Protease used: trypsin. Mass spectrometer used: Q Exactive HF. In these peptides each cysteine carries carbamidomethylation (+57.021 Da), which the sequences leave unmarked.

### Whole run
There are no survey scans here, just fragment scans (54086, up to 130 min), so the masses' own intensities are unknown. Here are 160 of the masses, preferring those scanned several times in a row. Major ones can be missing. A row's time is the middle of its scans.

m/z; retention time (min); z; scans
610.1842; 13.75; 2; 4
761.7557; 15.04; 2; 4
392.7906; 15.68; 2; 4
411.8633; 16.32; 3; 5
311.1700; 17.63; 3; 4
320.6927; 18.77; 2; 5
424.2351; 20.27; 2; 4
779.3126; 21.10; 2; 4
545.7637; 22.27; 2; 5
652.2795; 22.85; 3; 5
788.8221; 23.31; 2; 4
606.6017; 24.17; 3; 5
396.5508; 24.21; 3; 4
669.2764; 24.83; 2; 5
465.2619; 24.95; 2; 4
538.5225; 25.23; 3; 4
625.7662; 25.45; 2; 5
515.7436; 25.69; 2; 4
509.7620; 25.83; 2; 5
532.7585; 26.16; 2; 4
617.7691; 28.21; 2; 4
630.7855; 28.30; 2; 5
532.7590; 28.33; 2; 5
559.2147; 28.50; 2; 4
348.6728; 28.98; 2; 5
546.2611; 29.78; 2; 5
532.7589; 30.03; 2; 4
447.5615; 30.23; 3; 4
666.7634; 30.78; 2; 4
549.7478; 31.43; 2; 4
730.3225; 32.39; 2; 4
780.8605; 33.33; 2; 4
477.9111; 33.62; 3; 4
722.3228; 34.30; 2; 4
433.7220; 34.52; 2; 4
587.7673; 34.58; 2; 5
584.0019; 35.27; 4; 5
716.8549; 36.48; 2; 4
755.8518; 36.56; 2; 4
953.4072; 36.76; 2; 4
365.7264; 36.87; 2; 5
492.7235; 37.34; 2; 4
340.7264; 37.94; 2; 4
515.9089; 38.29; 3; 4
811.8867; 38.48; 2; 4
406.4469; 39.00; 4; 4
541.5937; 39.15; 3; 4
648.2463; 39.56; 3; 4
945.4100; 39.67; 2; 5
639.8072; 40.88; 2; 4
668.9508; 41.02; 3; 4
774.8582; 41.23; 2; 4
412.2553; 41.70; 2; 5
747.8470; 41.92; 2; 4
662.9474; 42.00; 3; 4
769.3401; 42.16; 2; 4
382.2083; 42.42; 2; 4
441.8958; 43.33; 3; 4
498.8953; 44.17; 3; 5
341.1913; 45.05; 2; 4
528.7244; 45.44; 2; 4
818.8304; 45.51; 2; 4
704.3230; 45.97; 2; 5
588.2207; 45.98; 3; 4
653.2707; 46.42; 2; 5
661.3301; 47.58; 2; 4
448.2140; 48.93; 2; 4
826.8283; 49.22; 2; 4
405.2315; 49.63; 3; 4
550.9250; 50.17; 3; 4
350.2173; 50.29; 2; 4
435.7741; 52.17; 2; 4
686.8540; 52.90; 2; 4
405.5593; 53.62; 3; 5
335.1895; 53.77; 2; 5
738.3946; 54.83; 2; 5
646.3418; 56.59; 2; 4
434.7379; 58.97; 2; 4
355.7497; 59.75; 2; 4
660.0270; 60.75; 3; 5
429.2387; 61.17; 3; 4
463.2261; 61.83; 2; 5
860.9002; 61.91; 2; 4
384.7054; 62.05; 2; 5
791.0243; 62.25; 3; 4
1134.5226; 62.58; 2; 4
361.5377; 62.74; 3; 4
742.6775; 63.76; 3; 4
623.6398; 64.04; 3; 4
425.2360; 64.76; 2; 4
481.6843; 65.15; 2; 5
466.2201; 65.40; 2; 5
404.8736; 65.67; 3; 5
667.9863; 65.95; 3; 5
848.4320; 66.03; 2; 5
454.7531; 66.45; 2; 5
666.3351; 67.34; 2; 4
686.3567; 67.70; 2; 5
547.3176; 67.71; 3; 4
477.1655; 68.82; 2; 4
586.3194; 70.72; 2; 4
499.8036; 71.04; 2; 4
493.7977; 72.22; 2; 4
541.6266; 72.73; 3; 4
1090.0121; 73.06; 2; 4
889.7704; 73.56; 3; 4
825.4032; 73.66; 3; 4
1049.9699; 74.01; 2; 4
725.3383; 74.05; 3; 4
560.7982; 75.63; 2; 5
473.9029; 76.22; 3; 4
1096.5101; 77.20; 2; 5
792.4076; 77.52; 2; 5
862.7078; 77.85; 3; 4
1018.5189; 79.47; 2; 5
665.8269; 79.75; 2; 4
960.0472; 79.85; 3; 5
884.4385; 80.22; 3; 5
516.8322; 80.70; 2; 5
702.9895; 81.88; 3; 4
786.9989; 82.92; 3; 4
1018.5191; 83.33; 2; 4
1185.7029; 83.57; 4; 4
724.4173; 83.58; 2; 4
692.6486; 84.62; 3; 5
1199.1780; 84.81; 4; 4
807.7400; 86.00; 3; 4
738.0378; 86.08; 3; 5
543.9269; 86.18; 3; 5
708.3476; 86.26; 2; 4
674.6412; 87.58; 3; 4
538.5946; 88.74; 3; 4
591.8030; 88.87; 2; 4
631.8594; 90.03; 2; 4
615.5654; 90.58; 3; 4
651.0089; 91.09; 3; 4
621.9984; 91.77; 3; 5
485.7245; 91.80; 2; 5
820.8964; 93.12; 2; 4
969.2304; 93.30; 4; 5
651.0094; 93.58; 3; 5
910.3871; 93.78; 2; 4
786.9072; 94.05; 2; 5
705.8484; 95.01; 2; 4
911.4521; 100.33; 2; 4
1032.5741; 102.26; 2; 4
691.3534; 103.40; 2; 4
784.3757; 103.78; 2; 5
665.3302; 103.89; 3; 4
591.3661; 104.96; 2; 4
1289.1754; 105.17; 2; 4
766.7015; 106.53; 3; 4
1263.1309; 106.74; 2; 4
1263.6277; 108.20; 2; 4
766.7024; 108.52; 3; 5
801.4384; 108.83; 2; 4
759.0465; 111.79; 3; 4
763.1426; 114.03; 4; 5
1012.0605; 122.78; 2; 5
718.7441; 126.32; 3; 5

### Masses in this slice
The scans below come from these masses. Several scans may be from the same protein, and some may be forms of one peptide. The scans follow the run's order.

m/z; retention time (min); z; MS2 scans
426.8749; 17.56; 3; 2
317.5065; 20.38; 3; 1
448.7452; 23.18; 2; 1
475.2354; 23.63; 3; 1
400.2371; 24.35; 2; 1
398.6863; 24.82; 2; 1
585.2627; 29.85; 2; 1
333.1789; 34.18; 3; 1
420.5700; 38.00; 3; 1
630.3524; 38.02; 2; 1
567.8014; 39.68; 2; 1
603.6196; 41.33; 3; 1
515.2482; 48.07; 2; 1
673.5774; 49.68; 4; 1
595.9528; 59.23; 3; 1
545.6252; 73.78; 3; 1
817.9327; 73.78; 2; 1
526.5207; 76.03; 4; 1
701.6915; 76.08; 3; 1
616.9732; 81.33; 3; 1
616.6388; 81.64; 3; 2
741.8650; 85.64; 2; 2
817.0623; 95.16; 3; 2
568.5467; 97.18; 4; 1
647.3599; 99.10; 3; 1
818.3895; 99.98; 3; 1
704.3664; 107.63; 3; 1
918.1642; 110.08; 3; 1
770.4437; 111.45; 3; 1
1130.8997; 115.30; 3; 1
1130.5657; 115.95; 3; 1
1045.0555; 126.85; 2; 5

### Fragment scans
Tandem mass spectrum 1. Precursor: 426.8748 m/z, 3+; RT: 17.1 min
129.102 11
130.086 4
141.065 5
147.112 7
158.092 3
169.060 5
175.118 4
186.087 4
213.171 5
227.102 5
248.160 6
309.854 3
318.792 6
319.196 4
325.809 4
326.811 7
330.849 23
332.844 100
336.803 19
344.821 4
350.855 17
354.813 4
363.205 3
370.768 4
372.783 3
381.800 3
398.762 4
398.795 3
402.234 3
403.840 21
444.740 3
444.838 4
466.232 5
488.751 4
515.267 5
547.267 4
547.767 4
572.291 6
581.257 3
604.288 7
Proposed sequence: ANQRLDN(deam)M(ox)ATK [85%]
Peak assignments: y1 at 147.112, y2 at 248.160, y3 at 319.196, y4 at 466.232, y5 at 581.257, y9++ at 547.267, y10++ at 604.288, b2 at 186.087, y1-H2O at 129.102, y1-NH3 at 130.086, y4-CH4SO at 402.234, y9-CH4SO++ at 515.267, y10-CH4SO++ at 572.291, b2-NH3 at 169.060, a2 at 158.092, y9++ isotope at 547.767

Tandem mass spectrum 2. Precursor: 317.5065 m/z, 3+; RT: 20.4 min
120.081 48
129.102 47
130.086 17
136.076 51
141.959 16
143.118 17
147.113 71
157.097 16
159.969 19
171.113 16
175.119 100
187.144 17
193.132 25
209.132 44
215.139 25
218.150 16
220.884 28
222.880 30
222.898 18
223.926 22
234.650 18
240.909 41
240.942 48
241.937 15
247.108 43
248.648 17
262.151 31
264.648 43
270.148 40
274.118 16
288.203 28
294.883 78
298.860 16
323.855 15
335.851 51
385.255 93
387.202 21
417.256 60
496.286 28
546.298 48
Proposed sequence: QYLEGGKR [70%]
Peak assignments: y1 at 175.119, y4 at 417.256, y4++ at 209.132, y5 at 546.298, y5-H2O++ at 264.648, b2-H2O at 274.118, b3-H2O at 387.202, imm(Y) at 136.076

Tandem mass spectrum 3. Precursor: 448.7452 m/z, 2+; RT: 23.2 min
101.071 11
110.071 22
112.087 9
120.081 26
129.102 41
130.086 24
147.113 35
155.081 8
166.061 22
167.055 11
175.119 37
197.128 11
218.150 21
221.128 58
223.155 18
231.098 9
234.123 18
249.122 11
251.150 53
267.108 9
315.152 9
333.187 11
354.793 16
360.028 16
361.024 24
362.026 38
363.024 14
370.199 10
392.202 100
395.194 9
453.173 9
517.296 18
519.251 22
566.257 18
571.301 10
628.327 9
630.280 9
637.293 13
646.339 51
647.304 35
Proposed sequence: LHEGELAK [99%]
Peak assignments: y1 at 147.113, y2 at 218.150, y5 at 517.296, y6 at 646.339, y7++ at 392.202, b2 at 251.150, b5 at 566.257, y1-H2O at 129.102, y1-NH3 at 130.086, y6-H2O at 628.327, a2 at 223.155, HE internal at 267.108, HEGE internal at 453.173, imm(H) at 110.071

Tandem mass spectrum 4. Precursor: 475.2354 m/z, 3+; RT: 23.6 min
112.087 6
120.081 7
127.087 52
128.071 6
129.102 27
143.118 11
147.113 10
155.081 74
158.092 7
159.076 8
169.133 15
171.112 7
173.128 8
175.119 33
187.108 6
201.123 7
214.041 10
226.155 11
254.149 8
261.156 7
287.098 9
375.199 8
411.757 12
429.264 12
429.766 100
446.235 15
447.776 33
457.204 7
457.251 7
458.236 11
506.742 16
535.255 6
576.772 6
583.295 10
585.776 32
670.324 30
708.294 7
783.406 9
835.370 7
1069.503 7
Proposed sequence: GPVTGN(deam)NISHANNK [55%]; GPVTGNN(deam)ISHANNK [45%]
Too few site-determining ions to place the modification firmly.
Peak assignments, taking the likeliest candidate: y1 at 147.113, y2 at 261.156, y3 at 375.199, y4 at 446.235, y5 at 583.295, y6 at 670.324, y7 at 783.406, y9++ at 506.742, y10 at 1069.503, y10++ at 535.255, y11++ at 585.776, b2 at 155.081, b3 at 254.149, y1-H2O at 129.102, y11-H2O++ at 576.772, a2 at 127.087, a3 at 226.155, TG internal at 159.076, VT-CO internal at 173.128, VT internal at 201.123, GN(deam)N internal at 287.098

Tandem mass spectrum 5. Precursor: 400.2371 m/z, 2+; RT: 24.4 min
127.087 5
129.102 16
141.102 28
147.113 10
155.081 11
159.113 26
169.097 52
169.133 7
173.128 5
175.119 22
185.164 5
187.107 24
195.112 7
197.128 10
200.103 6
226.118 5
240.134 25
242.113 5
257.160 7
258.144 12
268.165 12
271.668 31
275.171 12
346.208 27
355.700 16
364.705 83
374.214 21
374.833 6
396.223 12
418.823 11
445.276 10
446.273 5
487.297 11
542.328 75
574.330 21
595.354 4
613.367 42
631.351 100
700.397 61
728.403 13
Proposed sequence: VSAPVAQK [99%]
Peak assignments: y1 at 147.113, y2 at 275.171, y3 at 346.208, y4 at 445.276, y5 at 542.328, y5++ at 271.668, y6 at 613.367, y7 at 700.397, b2 at 187.107, b3 at 258.144, y1-H2O at 129.102, y2-H2O at 257.160, b2-H2O at 169.097, b3-H2O at 240.134, a2 at 159.113, PV-CO internal at 169.133, PV internal at 197.128, AQ internal at 200.103, APV internal at 268.165, PVAQ internal at 396.223

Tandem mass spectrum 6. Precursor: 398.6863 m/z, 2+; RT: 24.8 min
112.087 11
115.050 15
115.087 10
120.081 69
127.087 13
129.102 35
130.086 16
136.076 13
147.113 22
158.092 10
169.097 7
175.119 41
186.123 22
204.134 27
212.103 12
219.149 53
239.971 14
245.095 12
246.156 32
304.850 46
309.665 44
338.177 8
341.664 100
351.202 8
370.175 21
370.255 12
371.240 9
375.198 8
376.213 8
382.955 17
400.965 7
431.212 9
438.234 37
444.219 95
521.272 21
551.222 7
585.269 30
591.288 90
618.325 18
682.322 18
Proposed sequence: GGPM(ox)SFGK [99%]
Peak assignments: y1 at 147.113, y2 at 204.134, y3 at 351.202, y4 at 438.234, y5 at 585.269, y6 at 682.322, y6++ at 341.664, y7++ at 370.175, b2 at 115.050, b3 at 212.103, y1-H2O at 129.102, y1-NH3 at 130.086, y2-H2O at 186.123, y5-CH4SO at 521.272, y6-CH4SO at 618.325, y6-CH4SO++ at 309.665, y7-CH4SO++ at 338.177, imm(F) at 120.081

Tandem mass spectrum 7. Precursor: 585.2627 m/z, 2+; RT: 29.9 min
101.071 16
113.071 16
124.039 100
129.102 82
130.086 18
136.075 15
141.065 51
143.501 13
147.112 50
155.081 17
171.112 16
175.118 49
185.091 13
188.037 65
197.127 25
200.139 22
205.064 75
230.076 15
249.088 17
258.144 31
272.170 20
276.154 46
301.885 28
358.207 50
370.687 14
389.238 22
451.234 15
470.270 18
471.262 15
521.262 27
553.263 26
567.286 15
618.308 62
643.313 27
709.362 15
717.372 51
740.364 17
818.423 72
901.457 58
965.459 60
Proposed sequence: GM(ox)M(ox)TVNDIEK [99%]
Peak assignments: y1 at 147.112, y2 at 276.154, y3 at 389.238, y5 at 618.308, y6 at 717.372, y7 at 818.423, y8 at 965.459, b2 at 205.064, y1-H2O at 129.102, y1-NH3 at 130.086, y2-H2O at 258.144, y8-CH4SO at 901.457, b2-CH4SO at 141.065, precursor-CH4SO++ at 553.263

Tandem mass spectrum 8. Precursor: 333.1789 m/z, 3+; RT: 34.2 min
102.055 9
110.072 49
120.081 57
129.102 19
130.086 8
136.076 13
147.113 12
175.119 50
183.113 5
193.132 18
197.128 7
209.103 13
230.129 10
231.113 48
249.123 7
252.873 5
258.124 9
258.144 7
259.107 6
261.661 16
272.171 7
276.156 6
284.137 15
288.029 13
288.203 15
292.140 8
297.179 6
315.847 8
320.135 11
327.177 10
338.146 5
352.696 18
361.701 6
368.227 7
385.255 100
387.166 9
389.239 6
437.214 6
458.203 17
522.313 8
Proposed sequence: QFEAHPLR [99%]
Peak assignments: y1 at 175.119, y2 at 288.203, y3 at 385.255, y3++ at 193.132, y4 at 522.313, y4++ at 261.661, y5++ at 297.179, y6++ at 361.701, y3-NH3 at 368.227, y6-H2O++ at 352.696, b2-H2O at 258.124, b2-NH3 at 259.107, b3-H2O at 387.166, b4-H2O at 458.203, precursor-H2O+++ at 327.177, AH internal at 209.103, EAH-H2O internal at 320.135, EAH internal at 338.146, imm(E) at 102.055, imm(H) at 110.072, imm(F) at 120.081

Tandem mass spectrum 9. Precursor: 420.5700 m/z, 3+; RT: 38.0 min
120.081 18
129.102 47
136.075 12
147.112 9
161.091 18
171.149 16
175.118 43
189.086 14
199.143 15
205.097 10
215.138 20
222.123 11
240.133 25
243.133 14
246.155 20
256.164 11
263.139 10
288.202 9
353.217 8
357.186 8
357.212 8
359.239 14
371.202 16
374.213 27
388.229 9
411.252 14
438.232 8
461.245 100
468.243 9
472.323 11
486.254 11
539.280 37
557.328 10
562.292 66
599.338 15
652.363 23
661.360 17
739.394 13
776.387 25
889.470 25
Proposed sequence: unidentified

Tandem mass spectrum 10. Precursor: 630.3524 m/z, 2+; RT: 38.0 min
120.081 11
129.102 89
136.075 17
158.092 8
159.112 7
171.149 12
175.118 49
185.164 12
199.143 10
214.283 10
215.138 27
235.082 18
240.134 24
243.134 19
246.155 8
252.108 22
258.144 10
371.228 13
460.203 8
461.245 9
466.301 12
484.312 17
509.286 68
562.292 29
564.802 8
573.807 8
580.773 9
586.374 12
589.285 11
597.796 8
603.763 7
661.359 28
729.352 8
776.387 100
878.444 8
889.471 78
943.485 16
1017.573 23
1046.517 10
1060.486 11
Proposed sequence: none found

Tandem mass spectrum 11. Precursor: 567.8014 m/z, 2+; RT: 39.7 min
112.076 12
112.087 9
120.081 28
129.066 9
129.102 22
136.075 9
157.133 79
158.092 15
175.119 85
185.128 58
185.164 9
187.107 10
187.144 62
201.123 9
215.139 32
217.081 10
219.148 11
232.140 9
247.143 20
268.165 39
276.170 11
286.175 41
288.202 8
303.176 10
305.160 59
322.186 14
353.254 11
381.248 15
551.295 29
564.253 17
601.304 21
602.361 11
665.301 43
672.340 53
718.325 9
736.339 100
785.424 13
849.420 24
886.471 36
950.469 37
Proposed sequence: ALTIATNM(ox)AGR [99%]
Peak assignments: y1 at 175.119, y2 at 232.140, y3 at 303.176, y5 at 564.253, y6 at 665.301, y7 at 736.339, y8 at 849.420, y9 at 950.469, b2 at 185.128, b3 at 286.175, y1-NH3 at 158.092, y6-CH4SO at 601.304, y7-CH4SO at 672.340, y7-H2O at 718.325, y8-CH4SO at 785.424, y9-CH4SO at 886.471, b3-H2O at 268.165, b4-H2O at 381.248, a2 at 157.133, AG internal at 129.066, LT-CO internal at 187.144, LT internal at 215.139, imm(R-NH3) at 112.087

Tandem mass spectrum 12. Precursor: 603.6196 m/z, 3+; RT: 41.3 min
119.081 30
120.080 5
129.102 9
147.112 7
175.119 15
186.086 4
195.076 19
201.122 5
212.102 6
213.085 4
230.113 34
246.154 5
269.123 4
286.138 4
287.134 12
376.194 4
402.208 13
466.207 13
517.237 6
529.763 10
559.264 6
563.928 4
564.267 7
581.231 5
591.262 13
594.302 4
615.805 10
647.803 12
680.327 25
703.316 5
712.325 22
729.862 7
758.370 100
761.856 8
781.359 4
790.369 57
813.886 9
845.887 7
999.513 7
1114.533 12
Proposed sequence: TQGVEITVREDDGSM(ox)R [99%]
Peak assignments: y1 at 175.119, y4 at 466.207, y5 at 581.231, y10++ at 591.262, y11++ at 647.803, y12++ at 712.325, y13++ at 761.856, y14++ at 790.369, b2 at 230.113, b3 at 287.134, y4-CH4SO at 402.208, y5-CH4SO at 517.237, y10-CH4SO++ at 559.264, y11-CH4SO++ at 615.805, y12-CH4SO++ at 680.327, y12-H2O++ at 703.316, y13-CH4SO++ at 729.862, y14-CH4SO++ at 758.370, y14-H2O++ at 781.359, y15-NH3++ at 845.887, b2-H2O at 212.102, b2-NH3 at 213.085, b3-H2O at 269.123, QG internal at 186.086, TV internal at 201.122, GVE internal at 286.138

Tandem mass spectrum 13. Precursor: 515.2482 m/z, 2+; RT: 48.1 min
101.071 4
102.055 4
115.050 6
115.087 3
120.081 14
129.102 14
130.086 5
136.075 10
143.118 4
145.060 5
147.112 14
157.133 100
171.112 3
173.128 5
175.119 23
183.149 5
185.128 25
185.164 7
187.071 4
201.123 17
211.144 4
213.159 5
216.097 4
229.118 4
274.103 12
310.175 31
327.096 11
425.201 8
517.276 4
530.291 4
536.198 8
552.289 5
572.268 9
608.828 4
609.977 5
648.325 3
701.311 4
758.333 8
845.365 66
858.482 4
Proposed sequence: AISGEFDYK [99%]
Peak assignments: y1 at 147.112, y2 at 310.175, y3 at 425.201, y4 at 572.268, y5 at 701.311, y6 at 758.333, y7 at 845.365, b2 at 185.128, y1-H2O at 129.102, y1-NH3 at 130.086, a2 at 157.133, SG internal at 145.060, IS-CO internal at 173.128, GE internal at 187.071, IS internal at 201.123, SGE internal at 274.103, imm(E) at 102.055, imm(F) at 120.081, imm(Y) at 136.075

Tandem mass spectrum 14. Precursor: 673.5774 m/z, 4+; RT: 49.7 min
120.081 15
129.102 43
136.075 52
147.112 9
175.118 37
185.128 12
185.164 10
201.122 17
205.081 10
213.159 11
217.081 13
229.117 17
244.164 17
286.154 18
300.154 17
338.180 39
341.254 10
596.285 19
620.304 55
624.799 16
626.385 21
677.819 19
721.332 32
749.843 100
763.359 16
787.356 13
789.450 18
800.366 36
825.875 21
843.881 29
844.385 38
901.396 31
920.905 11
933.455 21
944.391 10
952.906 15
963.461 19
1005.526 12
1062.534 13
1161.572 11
Proposed sequence: KVIVEGYTDSTGSDSYNQSLSERR [90%]
Peak assignments: y1 at 175.118, y10++ at 620.304, y11++ at 677.819, y12++ at 721.332, y13++ at 749.843, y14++ at 800.366, y15++ at 843.881, y16++ at 901.396, b3 at 341.254, b6 at 626.385, b7 at 789.450, b9 at 1005.526, VI-CO internal at 185.164, SL internal at 201.122, VI internal at 213.159, TD internal at 217.081, VE internal at 229.117, imm(Y) at 136.075, y15++ isotope at 844.385

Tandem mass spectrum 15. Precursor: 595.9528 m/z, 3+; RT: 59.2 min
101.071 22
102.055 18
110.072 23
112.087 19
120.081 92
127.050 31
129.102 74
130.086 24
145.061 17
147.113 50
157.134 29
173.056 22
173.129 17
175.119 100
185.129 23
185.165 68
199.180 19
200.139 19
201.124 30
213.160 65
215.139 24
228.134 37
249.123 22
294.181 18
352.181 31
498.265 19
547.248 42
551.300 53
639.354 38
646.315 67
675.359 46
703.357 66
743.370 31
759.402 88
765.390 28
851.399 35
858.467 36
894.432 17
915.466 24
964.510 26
Proposed sequence: GDQM(ox)ELTHVLVENER [99%]
Peak assignments: y1 at 175.119, y4 at 547.248, y5 at 646.315, y6 at 759.402, y7 at 858.467, y8++ at 498.265, y12++ at 743.370, b2 at 173.056, a2 at 145.061, imm(Q) at 101.071, imm(E) at 102.055, imm(H) at 110.072, imm(R-NH3) at 112.087

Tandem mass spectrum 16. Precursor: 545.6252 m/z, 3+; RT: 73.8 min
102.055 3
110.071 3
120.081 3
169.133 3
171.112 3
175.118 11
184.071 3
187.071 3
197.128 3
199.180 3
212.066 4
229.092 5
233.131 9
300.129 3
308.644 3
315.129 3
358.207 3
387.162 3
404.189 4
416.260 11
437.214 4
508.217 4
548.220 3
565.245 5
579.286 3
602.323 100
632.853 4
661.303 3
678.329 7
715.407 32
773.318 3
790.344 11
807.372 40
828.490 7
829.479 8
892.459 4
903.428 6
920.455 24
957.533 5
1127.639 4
Proposed sequence: unassigned

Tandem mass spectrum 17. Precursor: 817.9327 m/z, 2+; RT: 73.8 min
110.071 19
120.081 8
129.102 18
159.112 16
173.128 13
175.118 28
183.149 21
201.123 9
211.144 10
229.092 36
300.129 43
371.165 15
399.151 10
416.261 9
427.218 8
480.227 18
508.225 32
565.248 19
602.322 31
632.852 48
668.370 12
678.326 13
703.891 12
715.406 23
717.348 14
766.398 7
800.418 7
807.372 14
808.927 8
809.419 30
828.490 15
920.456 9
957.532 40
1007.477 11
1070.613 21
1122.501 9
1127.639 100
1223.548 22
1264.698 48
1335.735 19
Proposed sequence: no confident match

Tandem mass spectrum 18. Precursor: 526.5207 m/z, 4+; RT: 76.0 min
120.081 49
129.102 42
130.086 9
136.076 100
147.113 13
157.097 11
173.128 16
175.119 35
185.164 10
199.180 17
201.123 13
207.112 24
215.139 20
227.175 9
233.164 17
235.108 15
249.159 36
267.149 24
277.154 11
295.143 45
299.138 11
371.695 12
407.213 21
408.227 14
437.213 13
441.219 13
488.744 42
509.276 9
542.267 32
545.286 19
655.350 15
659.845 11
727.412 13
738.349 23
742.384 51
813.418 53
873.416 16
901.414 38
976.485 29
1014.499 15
Proposed sequence: unidentified

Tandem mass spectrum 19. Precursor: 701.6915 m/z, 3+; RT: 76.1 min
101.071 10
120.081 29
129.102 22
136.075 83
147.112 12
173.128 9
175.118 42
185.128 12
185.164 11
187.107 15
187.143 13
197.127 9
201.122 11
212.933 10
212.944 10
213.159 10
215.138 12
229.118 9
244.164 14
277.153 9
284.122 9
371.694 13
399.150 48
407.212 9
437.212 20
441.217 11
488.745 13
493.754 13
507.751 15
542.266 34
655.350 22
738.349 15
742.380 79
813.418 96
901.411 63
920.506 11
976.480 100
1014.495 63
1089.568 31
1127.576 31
Proposed sequence: no confident match

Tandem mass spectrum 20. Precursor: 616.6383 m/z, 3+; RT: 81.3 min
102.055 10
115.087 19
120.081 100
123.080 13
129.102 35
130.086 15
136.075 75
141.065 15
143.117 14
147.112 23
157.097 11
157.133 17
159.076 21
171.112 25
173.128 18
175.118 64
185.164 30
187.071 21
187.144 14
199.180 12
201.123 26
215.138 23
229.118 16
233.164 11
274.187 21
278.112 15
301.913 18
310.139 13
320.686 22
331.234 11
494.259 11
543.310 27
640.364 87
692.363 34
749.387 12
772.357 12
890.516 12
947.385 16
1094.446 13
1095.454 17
Proposed sequence: ADYNPDRDFLPPDLAK picked at isotope +1 [99%]
Peak assignments: y1 at 147.112, y3 at 331.234, y5 at 543.310, y6 at 640.364, y6++ at 320.686, y12++ at 692.363, y13++ at 749.387, b2 at 187.071, b8 at 947.385, b9 at 1094.446, y1-H2O at 129.102, y1-NH3 at 130.086, y2-NH3 at 201.123, a2 at 159.076, DL internal at 229.118, YN internal at 278.112, PPD internal at 310.139, PPDLA internal at 494.259, imm(F) at 120.081, imm(Y) at 136.075, b9 isotope at 1095.454

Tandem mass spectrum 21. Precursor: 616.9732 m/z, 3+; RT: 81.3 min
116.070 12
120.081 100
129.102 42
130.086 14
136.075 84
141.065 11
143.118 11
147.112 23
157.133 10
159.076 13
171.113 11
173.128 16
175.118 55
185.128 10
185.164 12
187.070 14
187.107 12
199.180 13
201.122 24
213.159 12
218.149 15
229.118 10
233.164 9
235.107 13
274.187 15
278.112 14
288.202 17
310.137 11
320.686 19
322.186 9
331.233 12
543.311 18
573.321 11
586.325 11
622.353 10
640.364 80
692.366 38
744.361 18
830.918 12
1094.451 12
Proposed sequence: ADYNPDRDFLPPDLAK picked at isotope +2 [99%]
Peak assignments: y1 at 147.112, y2 at 218.149, y3 at 331.233, y5 at 543.311, y6 at 640.364, y6++ at 320.686, y10++ at 586.325, y12++ at 692.366, y14++ at 830.918, b2 at 187.070, b9 at 1094.451, y1-H2O at 129.102, y1-NH3 at 130.086, y2-NH3 at 201.122, y6-H2O at 622.353, a2 at 159.076, LA-CO internal at 157.133, LA internal at 185.128, DL internal at 229.118, YN internal at 278.112, PPD internal at 310.137, PDRDFL internal at 744.361, imm(F) at 120.081, imm(Y) at 136.075

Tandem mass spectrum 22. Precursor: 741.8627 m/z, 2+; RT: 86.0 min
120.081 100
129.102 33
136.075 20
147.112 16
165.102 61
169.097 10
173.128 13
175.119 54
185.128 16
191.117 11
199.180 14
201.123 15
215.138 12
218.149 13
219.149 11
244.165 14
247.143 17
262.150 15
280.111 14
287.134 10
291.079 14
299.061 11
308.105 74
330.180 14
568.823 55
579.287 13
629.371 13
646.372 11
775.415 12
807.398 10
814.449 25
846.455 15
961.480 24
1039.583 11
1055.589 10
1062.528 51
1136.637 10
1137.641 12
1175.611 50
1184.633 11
Proposed sequence: no peptide assigned

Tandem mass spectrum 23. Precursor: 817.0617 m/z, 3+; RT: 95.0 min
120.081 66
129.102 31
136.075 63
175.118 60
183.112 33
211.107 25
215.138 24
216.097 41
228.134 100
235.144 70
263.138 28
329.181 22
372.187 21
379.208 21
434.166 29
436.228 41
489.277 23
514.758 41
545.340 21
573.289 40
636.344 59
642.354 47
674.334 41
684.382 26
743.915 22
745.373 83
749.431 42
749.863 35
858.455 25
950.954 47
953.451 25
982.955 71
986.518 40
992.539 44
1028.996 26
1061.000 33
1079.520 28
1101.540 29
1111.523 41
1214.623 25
Proposed sequence: INTGVGFFDHM(ox)LDQIATHGGFR [99%]
Peak assignments: y1 at 175.118, y3 at 379.208, y4 at 436.228, y5 at 573.289, y6 at 674.334, y7 at 745.373, y8 at 858.455, y9 at 986.518, y10 at 1101.540, y11 at 1214.623, y13++ at 749.863, y17++ at 982.955, y19++ at 1061.000, y20++ at 1111.523, b2 at 228.134, b3 at 329.181, y17-CH4SO++ at 950.954, y19-CH4SO++ at 1028.996, y20-CH4SO++ at 1079.520, b2-NH3 at 211.107, NT internal at 216.097, NTGV internal at 372.187, imm(F) at 120.081

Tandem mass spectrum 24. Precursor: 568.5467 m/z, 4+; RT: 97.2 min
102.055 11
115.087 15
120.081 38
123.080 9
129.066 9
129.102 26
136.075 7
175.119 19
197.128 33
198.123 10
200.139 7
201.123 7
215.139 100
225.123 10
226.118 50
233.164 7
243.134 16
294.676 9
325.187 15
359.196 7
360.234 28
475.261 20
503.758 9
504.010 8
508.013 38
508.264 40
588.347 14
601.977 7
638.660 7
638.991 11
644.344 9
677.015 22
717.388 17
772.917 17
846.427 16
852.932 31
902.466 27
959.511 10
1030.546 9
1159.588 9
Proposed sequence: EIPQVCGSLKEALEELDKGR [99%]
Peak assignments: y1 at 175.119, y3 at 360.234, y4 at 475.261, y5 at 588.347, y5++ at 294.676, y6 at 717.388, y6++ at 359.196, y7 at 846.427, y8 at 959.511, y9 at 1030.546, y10 at 1159.588, y11++ at 644.344, y14++ at 772.917, y15++ at 852.932, y16++ at 902.466, y16+++ at 601.977, y18+++ at 677.015, y18++++ at 508.013, b2 at 243.134, b2-H2O at 225.123, a1 at 102.055, a2 at 215.139, PQ-CO internal at 198.123, SL internal at 201.123, PQ internal at 226.118, PQV internal at 325.187, y18++++ isotope at 508.264

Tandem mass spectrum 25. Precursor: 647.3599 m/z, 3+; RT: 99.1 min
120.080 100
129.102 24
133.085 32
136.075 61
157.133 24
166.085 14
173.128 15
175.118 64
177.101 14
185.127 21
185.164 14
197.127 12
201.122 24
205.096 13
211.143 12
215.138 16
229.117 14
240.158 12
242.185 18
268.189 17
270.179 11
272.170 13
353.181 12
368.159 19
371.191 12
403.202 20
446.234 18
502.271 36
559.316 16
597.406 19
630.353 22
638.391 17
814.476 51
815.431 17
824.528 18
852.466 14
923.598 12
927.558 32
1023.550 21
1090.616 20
Proposed sequence: GIAEQTNLLALNAAIEAAR picked at isotope +1 [45%]; AVAEQTNLLALNAAIEAAR picked at isotope +1 [45%]
The evidence is split between these peptides.
Peak assignments, taking the likeliest candidate: y1 at 175.118, y4 at 446.234, y5 at 559.316, y6 at 630.353, y8 at 815.431, b4 at 371.191, b4-H2O at 353.181

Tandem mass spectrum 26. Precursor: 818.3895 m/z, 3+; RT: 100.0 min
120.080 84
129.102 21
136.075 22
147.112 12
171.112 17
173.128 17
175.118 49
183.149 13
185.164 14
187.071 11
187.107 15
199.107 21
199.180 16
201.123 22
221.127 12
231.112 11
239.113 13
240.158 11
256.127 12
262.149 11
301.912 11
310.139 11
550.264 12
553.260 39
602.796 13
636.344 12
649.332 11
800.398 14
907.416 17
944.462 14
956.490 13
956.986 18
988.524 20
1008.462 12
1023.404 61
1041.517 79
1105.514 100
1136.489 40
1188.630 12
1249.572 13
Proposed sequence: LAGM(ox)EDGFGEILVPTEEVVEM(ox)R [90%]
Peak assignments: y1 at 175.118, y4 at 550.264, y5 at 649.332, y7 at 907.416, y8 at 1008.462, y9 at 1105.514, y9++ at 553.260, y10++ at 602.796, b10 at 1023.404, b11 at 1136.489, b12 at 1249.572, y8-CH4SO at 944.462, y9-CH4SO at 1041.517, y14-NH3++ at 800.398, PT-CO internal at 171.112, GE internal at 187.071, PT internal at 199.107, imm(F) at 120.080

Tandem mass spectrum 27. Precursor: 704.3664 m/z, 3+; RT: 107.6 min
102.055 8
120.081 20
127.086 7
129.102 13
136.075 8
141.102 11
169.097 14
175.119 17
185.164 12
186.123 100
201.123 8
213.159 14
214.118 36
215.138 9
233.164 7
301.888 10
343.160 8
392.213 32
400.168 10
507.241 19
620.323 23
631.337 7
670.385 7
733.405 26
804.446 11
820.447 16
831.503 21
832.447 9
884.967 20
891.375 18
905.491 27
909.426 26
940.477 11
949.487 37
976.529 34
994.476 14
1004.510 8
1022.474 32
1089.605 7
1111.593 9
Proposed sequence: NVEEGGSLTIIATALIDTGSK with a sodium ion in place of a proton (+21.982 Da) (unlocalised) [90%]
Peak assignments: y4 at 392.213, y5 at 507.241, y6 at 620.323, y7 at 733.405, y8 at 804.446, y9 at 905.491, y10 at 976.529, y11 at 1089.605, y18++ at 884.967, y19++ at 949.487, b2 at 214.118, b3 at 343.160, b10 at 1022.474, y1-H2O at 129.102, y19-H2O++ at 940.477, b9-H2O at 891.375, a2 at 186.123, a10 at 994.476, SL internal at 201.123, LT internal at 215.138, imm(E) at 102.055

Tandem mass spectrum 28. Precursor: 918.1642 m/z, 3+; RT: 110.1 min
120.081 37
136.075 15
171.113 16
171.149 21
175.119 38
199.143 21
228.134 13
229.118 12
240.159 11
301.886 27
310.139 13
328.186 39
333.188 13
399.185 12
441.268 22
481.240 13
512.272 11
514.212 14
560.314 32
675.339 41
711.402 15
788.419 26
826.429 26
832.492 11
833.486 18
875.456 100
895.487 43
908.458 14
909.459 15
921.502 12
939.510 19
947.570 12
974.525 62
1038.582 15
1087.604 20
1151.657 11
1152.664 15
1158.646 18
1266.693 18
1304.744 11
Proposed sequence: VVELPSGGSIVIDPTEALVSIDINSAR picked at isotope +1 [99%]
Peak assignments: y1 at 175.119, y3 at 333.188, y5 at 560.314, y6 at 675.339, y7 at 788.419, y8 at 875.456, y9 at 974.525, y10 at 1087.604, y11 at 1158.646, b2 at 199.143, b3 at 328.186, b4 at 441.268, b9 at 826.429, b10 at 939.510, b11 at 1038.582, b12 at 1151.657, b13 at 1266.693, b10-H2O at 921.502, a2 at 171.149, IN internal at 228.134, VE internal at 229.118, PTEA internal at 399.185, PTEAL internal at 512.272, b12 isotope at 1152.664

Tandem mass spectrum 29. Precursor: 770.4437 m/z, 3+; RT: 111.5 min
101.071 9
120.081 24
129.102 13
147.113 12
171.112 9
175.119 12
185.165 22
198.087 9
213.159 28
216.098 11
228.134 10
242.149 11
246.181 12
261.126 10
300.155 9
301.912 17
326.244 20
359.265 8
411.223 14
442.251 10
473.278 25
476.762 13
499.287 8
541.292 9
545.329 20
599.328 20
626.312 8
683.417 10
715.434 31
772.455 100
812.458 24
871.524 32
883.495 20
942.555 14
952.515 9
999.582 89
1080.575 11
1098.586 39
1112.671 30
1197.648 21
Proposed sequence: VILM(ox)PLEASQVIGAVGGIGEIVK [99%]
Peak assignments: y1 at 147.113, y2 at 246.181, y3 at 359.265, y5 at 545.329, y7 at 715.434, y8 at 772.455, y9 at 871.524, y10 at 942.555, y11 at 999.582, y12 at 1112.671, b2 at 213.159, b3 at 326.244, b4 at 473.278, b6 at 683.417, b7 at 812.458, b8 at 883.495, b10 at 1098.586, b11 at 1197.648, y1-H2O at 129.102, b9-H2O at 952.515, b10-H2O at 1080.575, a2 at 185.165, IG internal at 171.112, SQ-H2O internal at 198.087, SQ internal at 216.098, QV internal at 228.134, IGA internal at 242.149, LM(ox) internal at 261.126, IGE internal at 300.155, PLEA internal at 411.223, PLEASQ internal at 626.312, imm(Q) at 101.071

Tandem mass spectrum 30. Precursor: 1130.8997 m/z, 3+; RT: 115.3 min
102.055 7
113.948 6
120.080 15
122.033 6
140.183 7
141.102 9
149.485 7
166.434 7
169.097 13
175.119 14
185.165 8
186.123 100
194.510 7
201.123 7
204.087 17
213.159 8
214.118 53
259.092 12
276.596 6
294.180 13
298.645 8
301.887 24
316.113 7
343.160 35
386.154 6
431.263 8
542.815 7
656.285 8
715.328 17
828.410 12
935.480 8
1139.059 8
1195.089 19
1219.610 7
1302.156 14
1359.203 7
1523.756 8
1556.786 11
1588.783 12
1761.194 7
Proposed sequence: NVEEGGSLTIIATALIDTGSKM(ox)DEVIYEEFK picked at isotope +2 [60%]
Peak assignments: y2 at 294.180, y5 at 715.328, y6 at 828.410, y21++ at 1195.089, y23++ at 1302.156, y28++ at 1523.756, b2 at 214.118, b3 at 343.160, a2 at 186.123, VI-CO internal at 185.165, SL internal at 201.123, VI internal at 213.159, EE internal at 259.092, EEG internal at 316.113, imm(E) at 102.055, imm(F) at 120.080

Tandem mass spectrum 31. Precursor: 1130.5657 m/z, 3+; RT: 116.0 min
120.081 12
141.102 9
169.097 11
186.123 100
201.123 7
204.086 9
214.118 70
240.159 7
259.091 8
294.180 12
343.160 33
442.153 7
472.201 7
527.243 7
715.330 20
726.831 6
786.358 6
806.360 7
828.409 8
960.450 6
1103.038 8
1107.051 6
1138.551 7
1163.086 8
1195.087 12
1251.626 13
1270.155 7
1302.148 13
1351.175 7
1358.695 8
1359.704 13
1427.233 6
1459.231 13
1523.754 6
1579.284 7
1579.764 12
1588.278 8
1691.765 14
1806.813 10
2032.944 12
Proposed sequence: NVEEGGSLTIIATALIDTGSKM(ox)DEVIYEEFK picked at isotope +1 [99%]
Peak assignments: y2 at 294.180, y5 at 715.330, y6 at 828.409, y14 at 1691.765, y15 at 1806.813, y16++ at 960.450, y17 at 2032.944, y19++ at 1103.038, y20++ at 1138.551, y21++ at 1195.087, y22++ at 1251.626, y23++ at 1302.148, y24++ at 1358.695, y27++ at 1459.231, y28++ at 1523.754, y29++ at 1588.278, b2 at 214.118, b3 at 343.160, b4 at 472.201, b8 at 786.358, y21-CH4SO++ at 1163.086, y23-CH4SO++ at 1270.155, y27-CH4SO++ at 1427.233, y29-H2O++ at 1579.284, y29-NH3++ at 1579.764, a2 at 186.123, SL internal at 201.123, EE internal at 259.091, imm(F) at 120.081

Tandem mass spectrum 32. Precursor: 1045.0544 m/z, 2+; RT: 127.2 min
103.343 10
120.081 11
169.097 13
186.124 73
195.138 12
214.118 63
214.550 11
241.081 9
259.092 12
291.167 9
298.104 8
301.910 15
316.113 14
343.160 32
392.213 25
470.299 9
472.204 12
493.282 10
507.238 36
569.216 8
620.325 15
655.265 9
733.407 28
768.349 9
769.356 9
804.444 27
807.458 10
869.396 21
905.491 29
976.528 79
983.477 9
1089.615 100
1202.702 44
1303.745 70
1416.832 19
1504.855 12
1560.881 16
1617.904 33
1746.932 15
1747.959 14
Against scan 27, this peptide measures about 21.98 Da lighter. The peaks in common include scan 27's y4, y5, y6, y7, y8, y9, y10 and y11.
Proposed sequence: NVEEGGSLTIIATALIDTGSK [99%]
Peak assignments: y3 at 291.167, y4 at 392.213, y5 at 507.238, y6 at 620.325, y7 at 733.407, y8 at 804.444, y9 at 905.491, y10 at 976.528, y11 at 1089.615, y12 at 1202.702, y13 at 1303.745, y14 at 1416.832, y16 at 1560.881, y17 at 1617.904, y18 at 1746.932, b2 at 214.118, b3 at 343.160, b4 at 472.204, b6-NH3 at 569.216, b7-H2O at 655.265, b8-H2O at 768.349, b9-H2O at 869.396, a2 at 186.124, EE-H2O internal at 241.081, EE internal at 259.092, EEG-H2O internal at 298.104, EEG internal at 316.113

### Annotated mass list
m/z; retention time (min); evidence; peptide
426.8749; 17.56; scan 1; ANQRLDN(deam)M(ox)ATK
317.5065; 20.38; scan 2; QYLEGGKR (uncertain)
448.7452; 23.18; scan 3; LHEGELAK
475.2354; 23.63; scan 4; GPVTGN(deam)NISHANNK (site uncertain)
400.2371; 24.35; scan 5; VSAPVAQK
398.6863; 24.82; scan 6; GGPM(ox)SFGK
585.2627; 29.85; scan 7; GM(ox)M(ox)TVNDIEK
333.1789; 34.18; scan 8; QFEAHPLR
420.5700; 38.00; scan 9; unknown
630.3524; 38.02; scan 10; unknown
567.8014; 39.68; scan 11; ALTIATNM(ox)AGR
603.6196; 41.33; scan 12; TQGVEITVREDDGSM(ox)R
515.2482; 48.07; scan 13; AISGEFDYK
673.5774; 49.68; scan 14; KVIVEGYTDSTGSDSYNQSLSERR
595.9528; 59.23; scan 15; GDQM(ox)ELTHVLVENER
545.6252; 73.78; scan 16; unknown
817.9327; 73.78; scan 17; unknown
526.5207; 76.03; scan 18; unknown
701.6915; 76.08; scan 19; unknown
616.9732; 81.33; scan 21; ADYNPDRDFLPPDLAK picked at isotope +2
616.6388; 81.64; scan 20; ADYNPDRDFLPPDLAK picked at isotope +1
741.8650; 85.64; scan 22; unknown
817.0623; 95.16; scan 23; INTGVGFFDHM(ox)LDQIATHGGFR
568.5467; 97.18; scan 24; EIPQVCGSLKEALEELDKGR
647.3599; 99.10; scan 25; GIAEQTNLLALNAAIEAAR picked at isotope +1 (only a guess)
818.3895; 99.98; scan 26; LAGM(ox)EDGFGEILVPTEEVVEM(ox)R
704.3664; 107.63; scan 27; NVEEGGSLTIIATALIDTGSK and a sodium ion in place of a proton (+21.982 Da), position not fixed by the fragments
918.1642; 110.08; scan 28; VVELPSGGSIVIDPTEALVSIDINSAR picked at isotope +1
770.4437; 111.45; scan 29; VILM(ox)PLEASQVIGAVGGIGEIVK
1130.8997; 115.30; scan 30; NVEEGGSLTIIATALIDTGSKM(ox)DEVIYEEFK picked at isotope +2 (uncertain)
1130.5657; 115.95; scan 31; NVEEGGSLTIIATALIDTGSKM(ox)DEVIYEEFK picked at isotope +1
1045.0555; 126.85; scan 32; NVEEGGSLTIIATALIDTGSK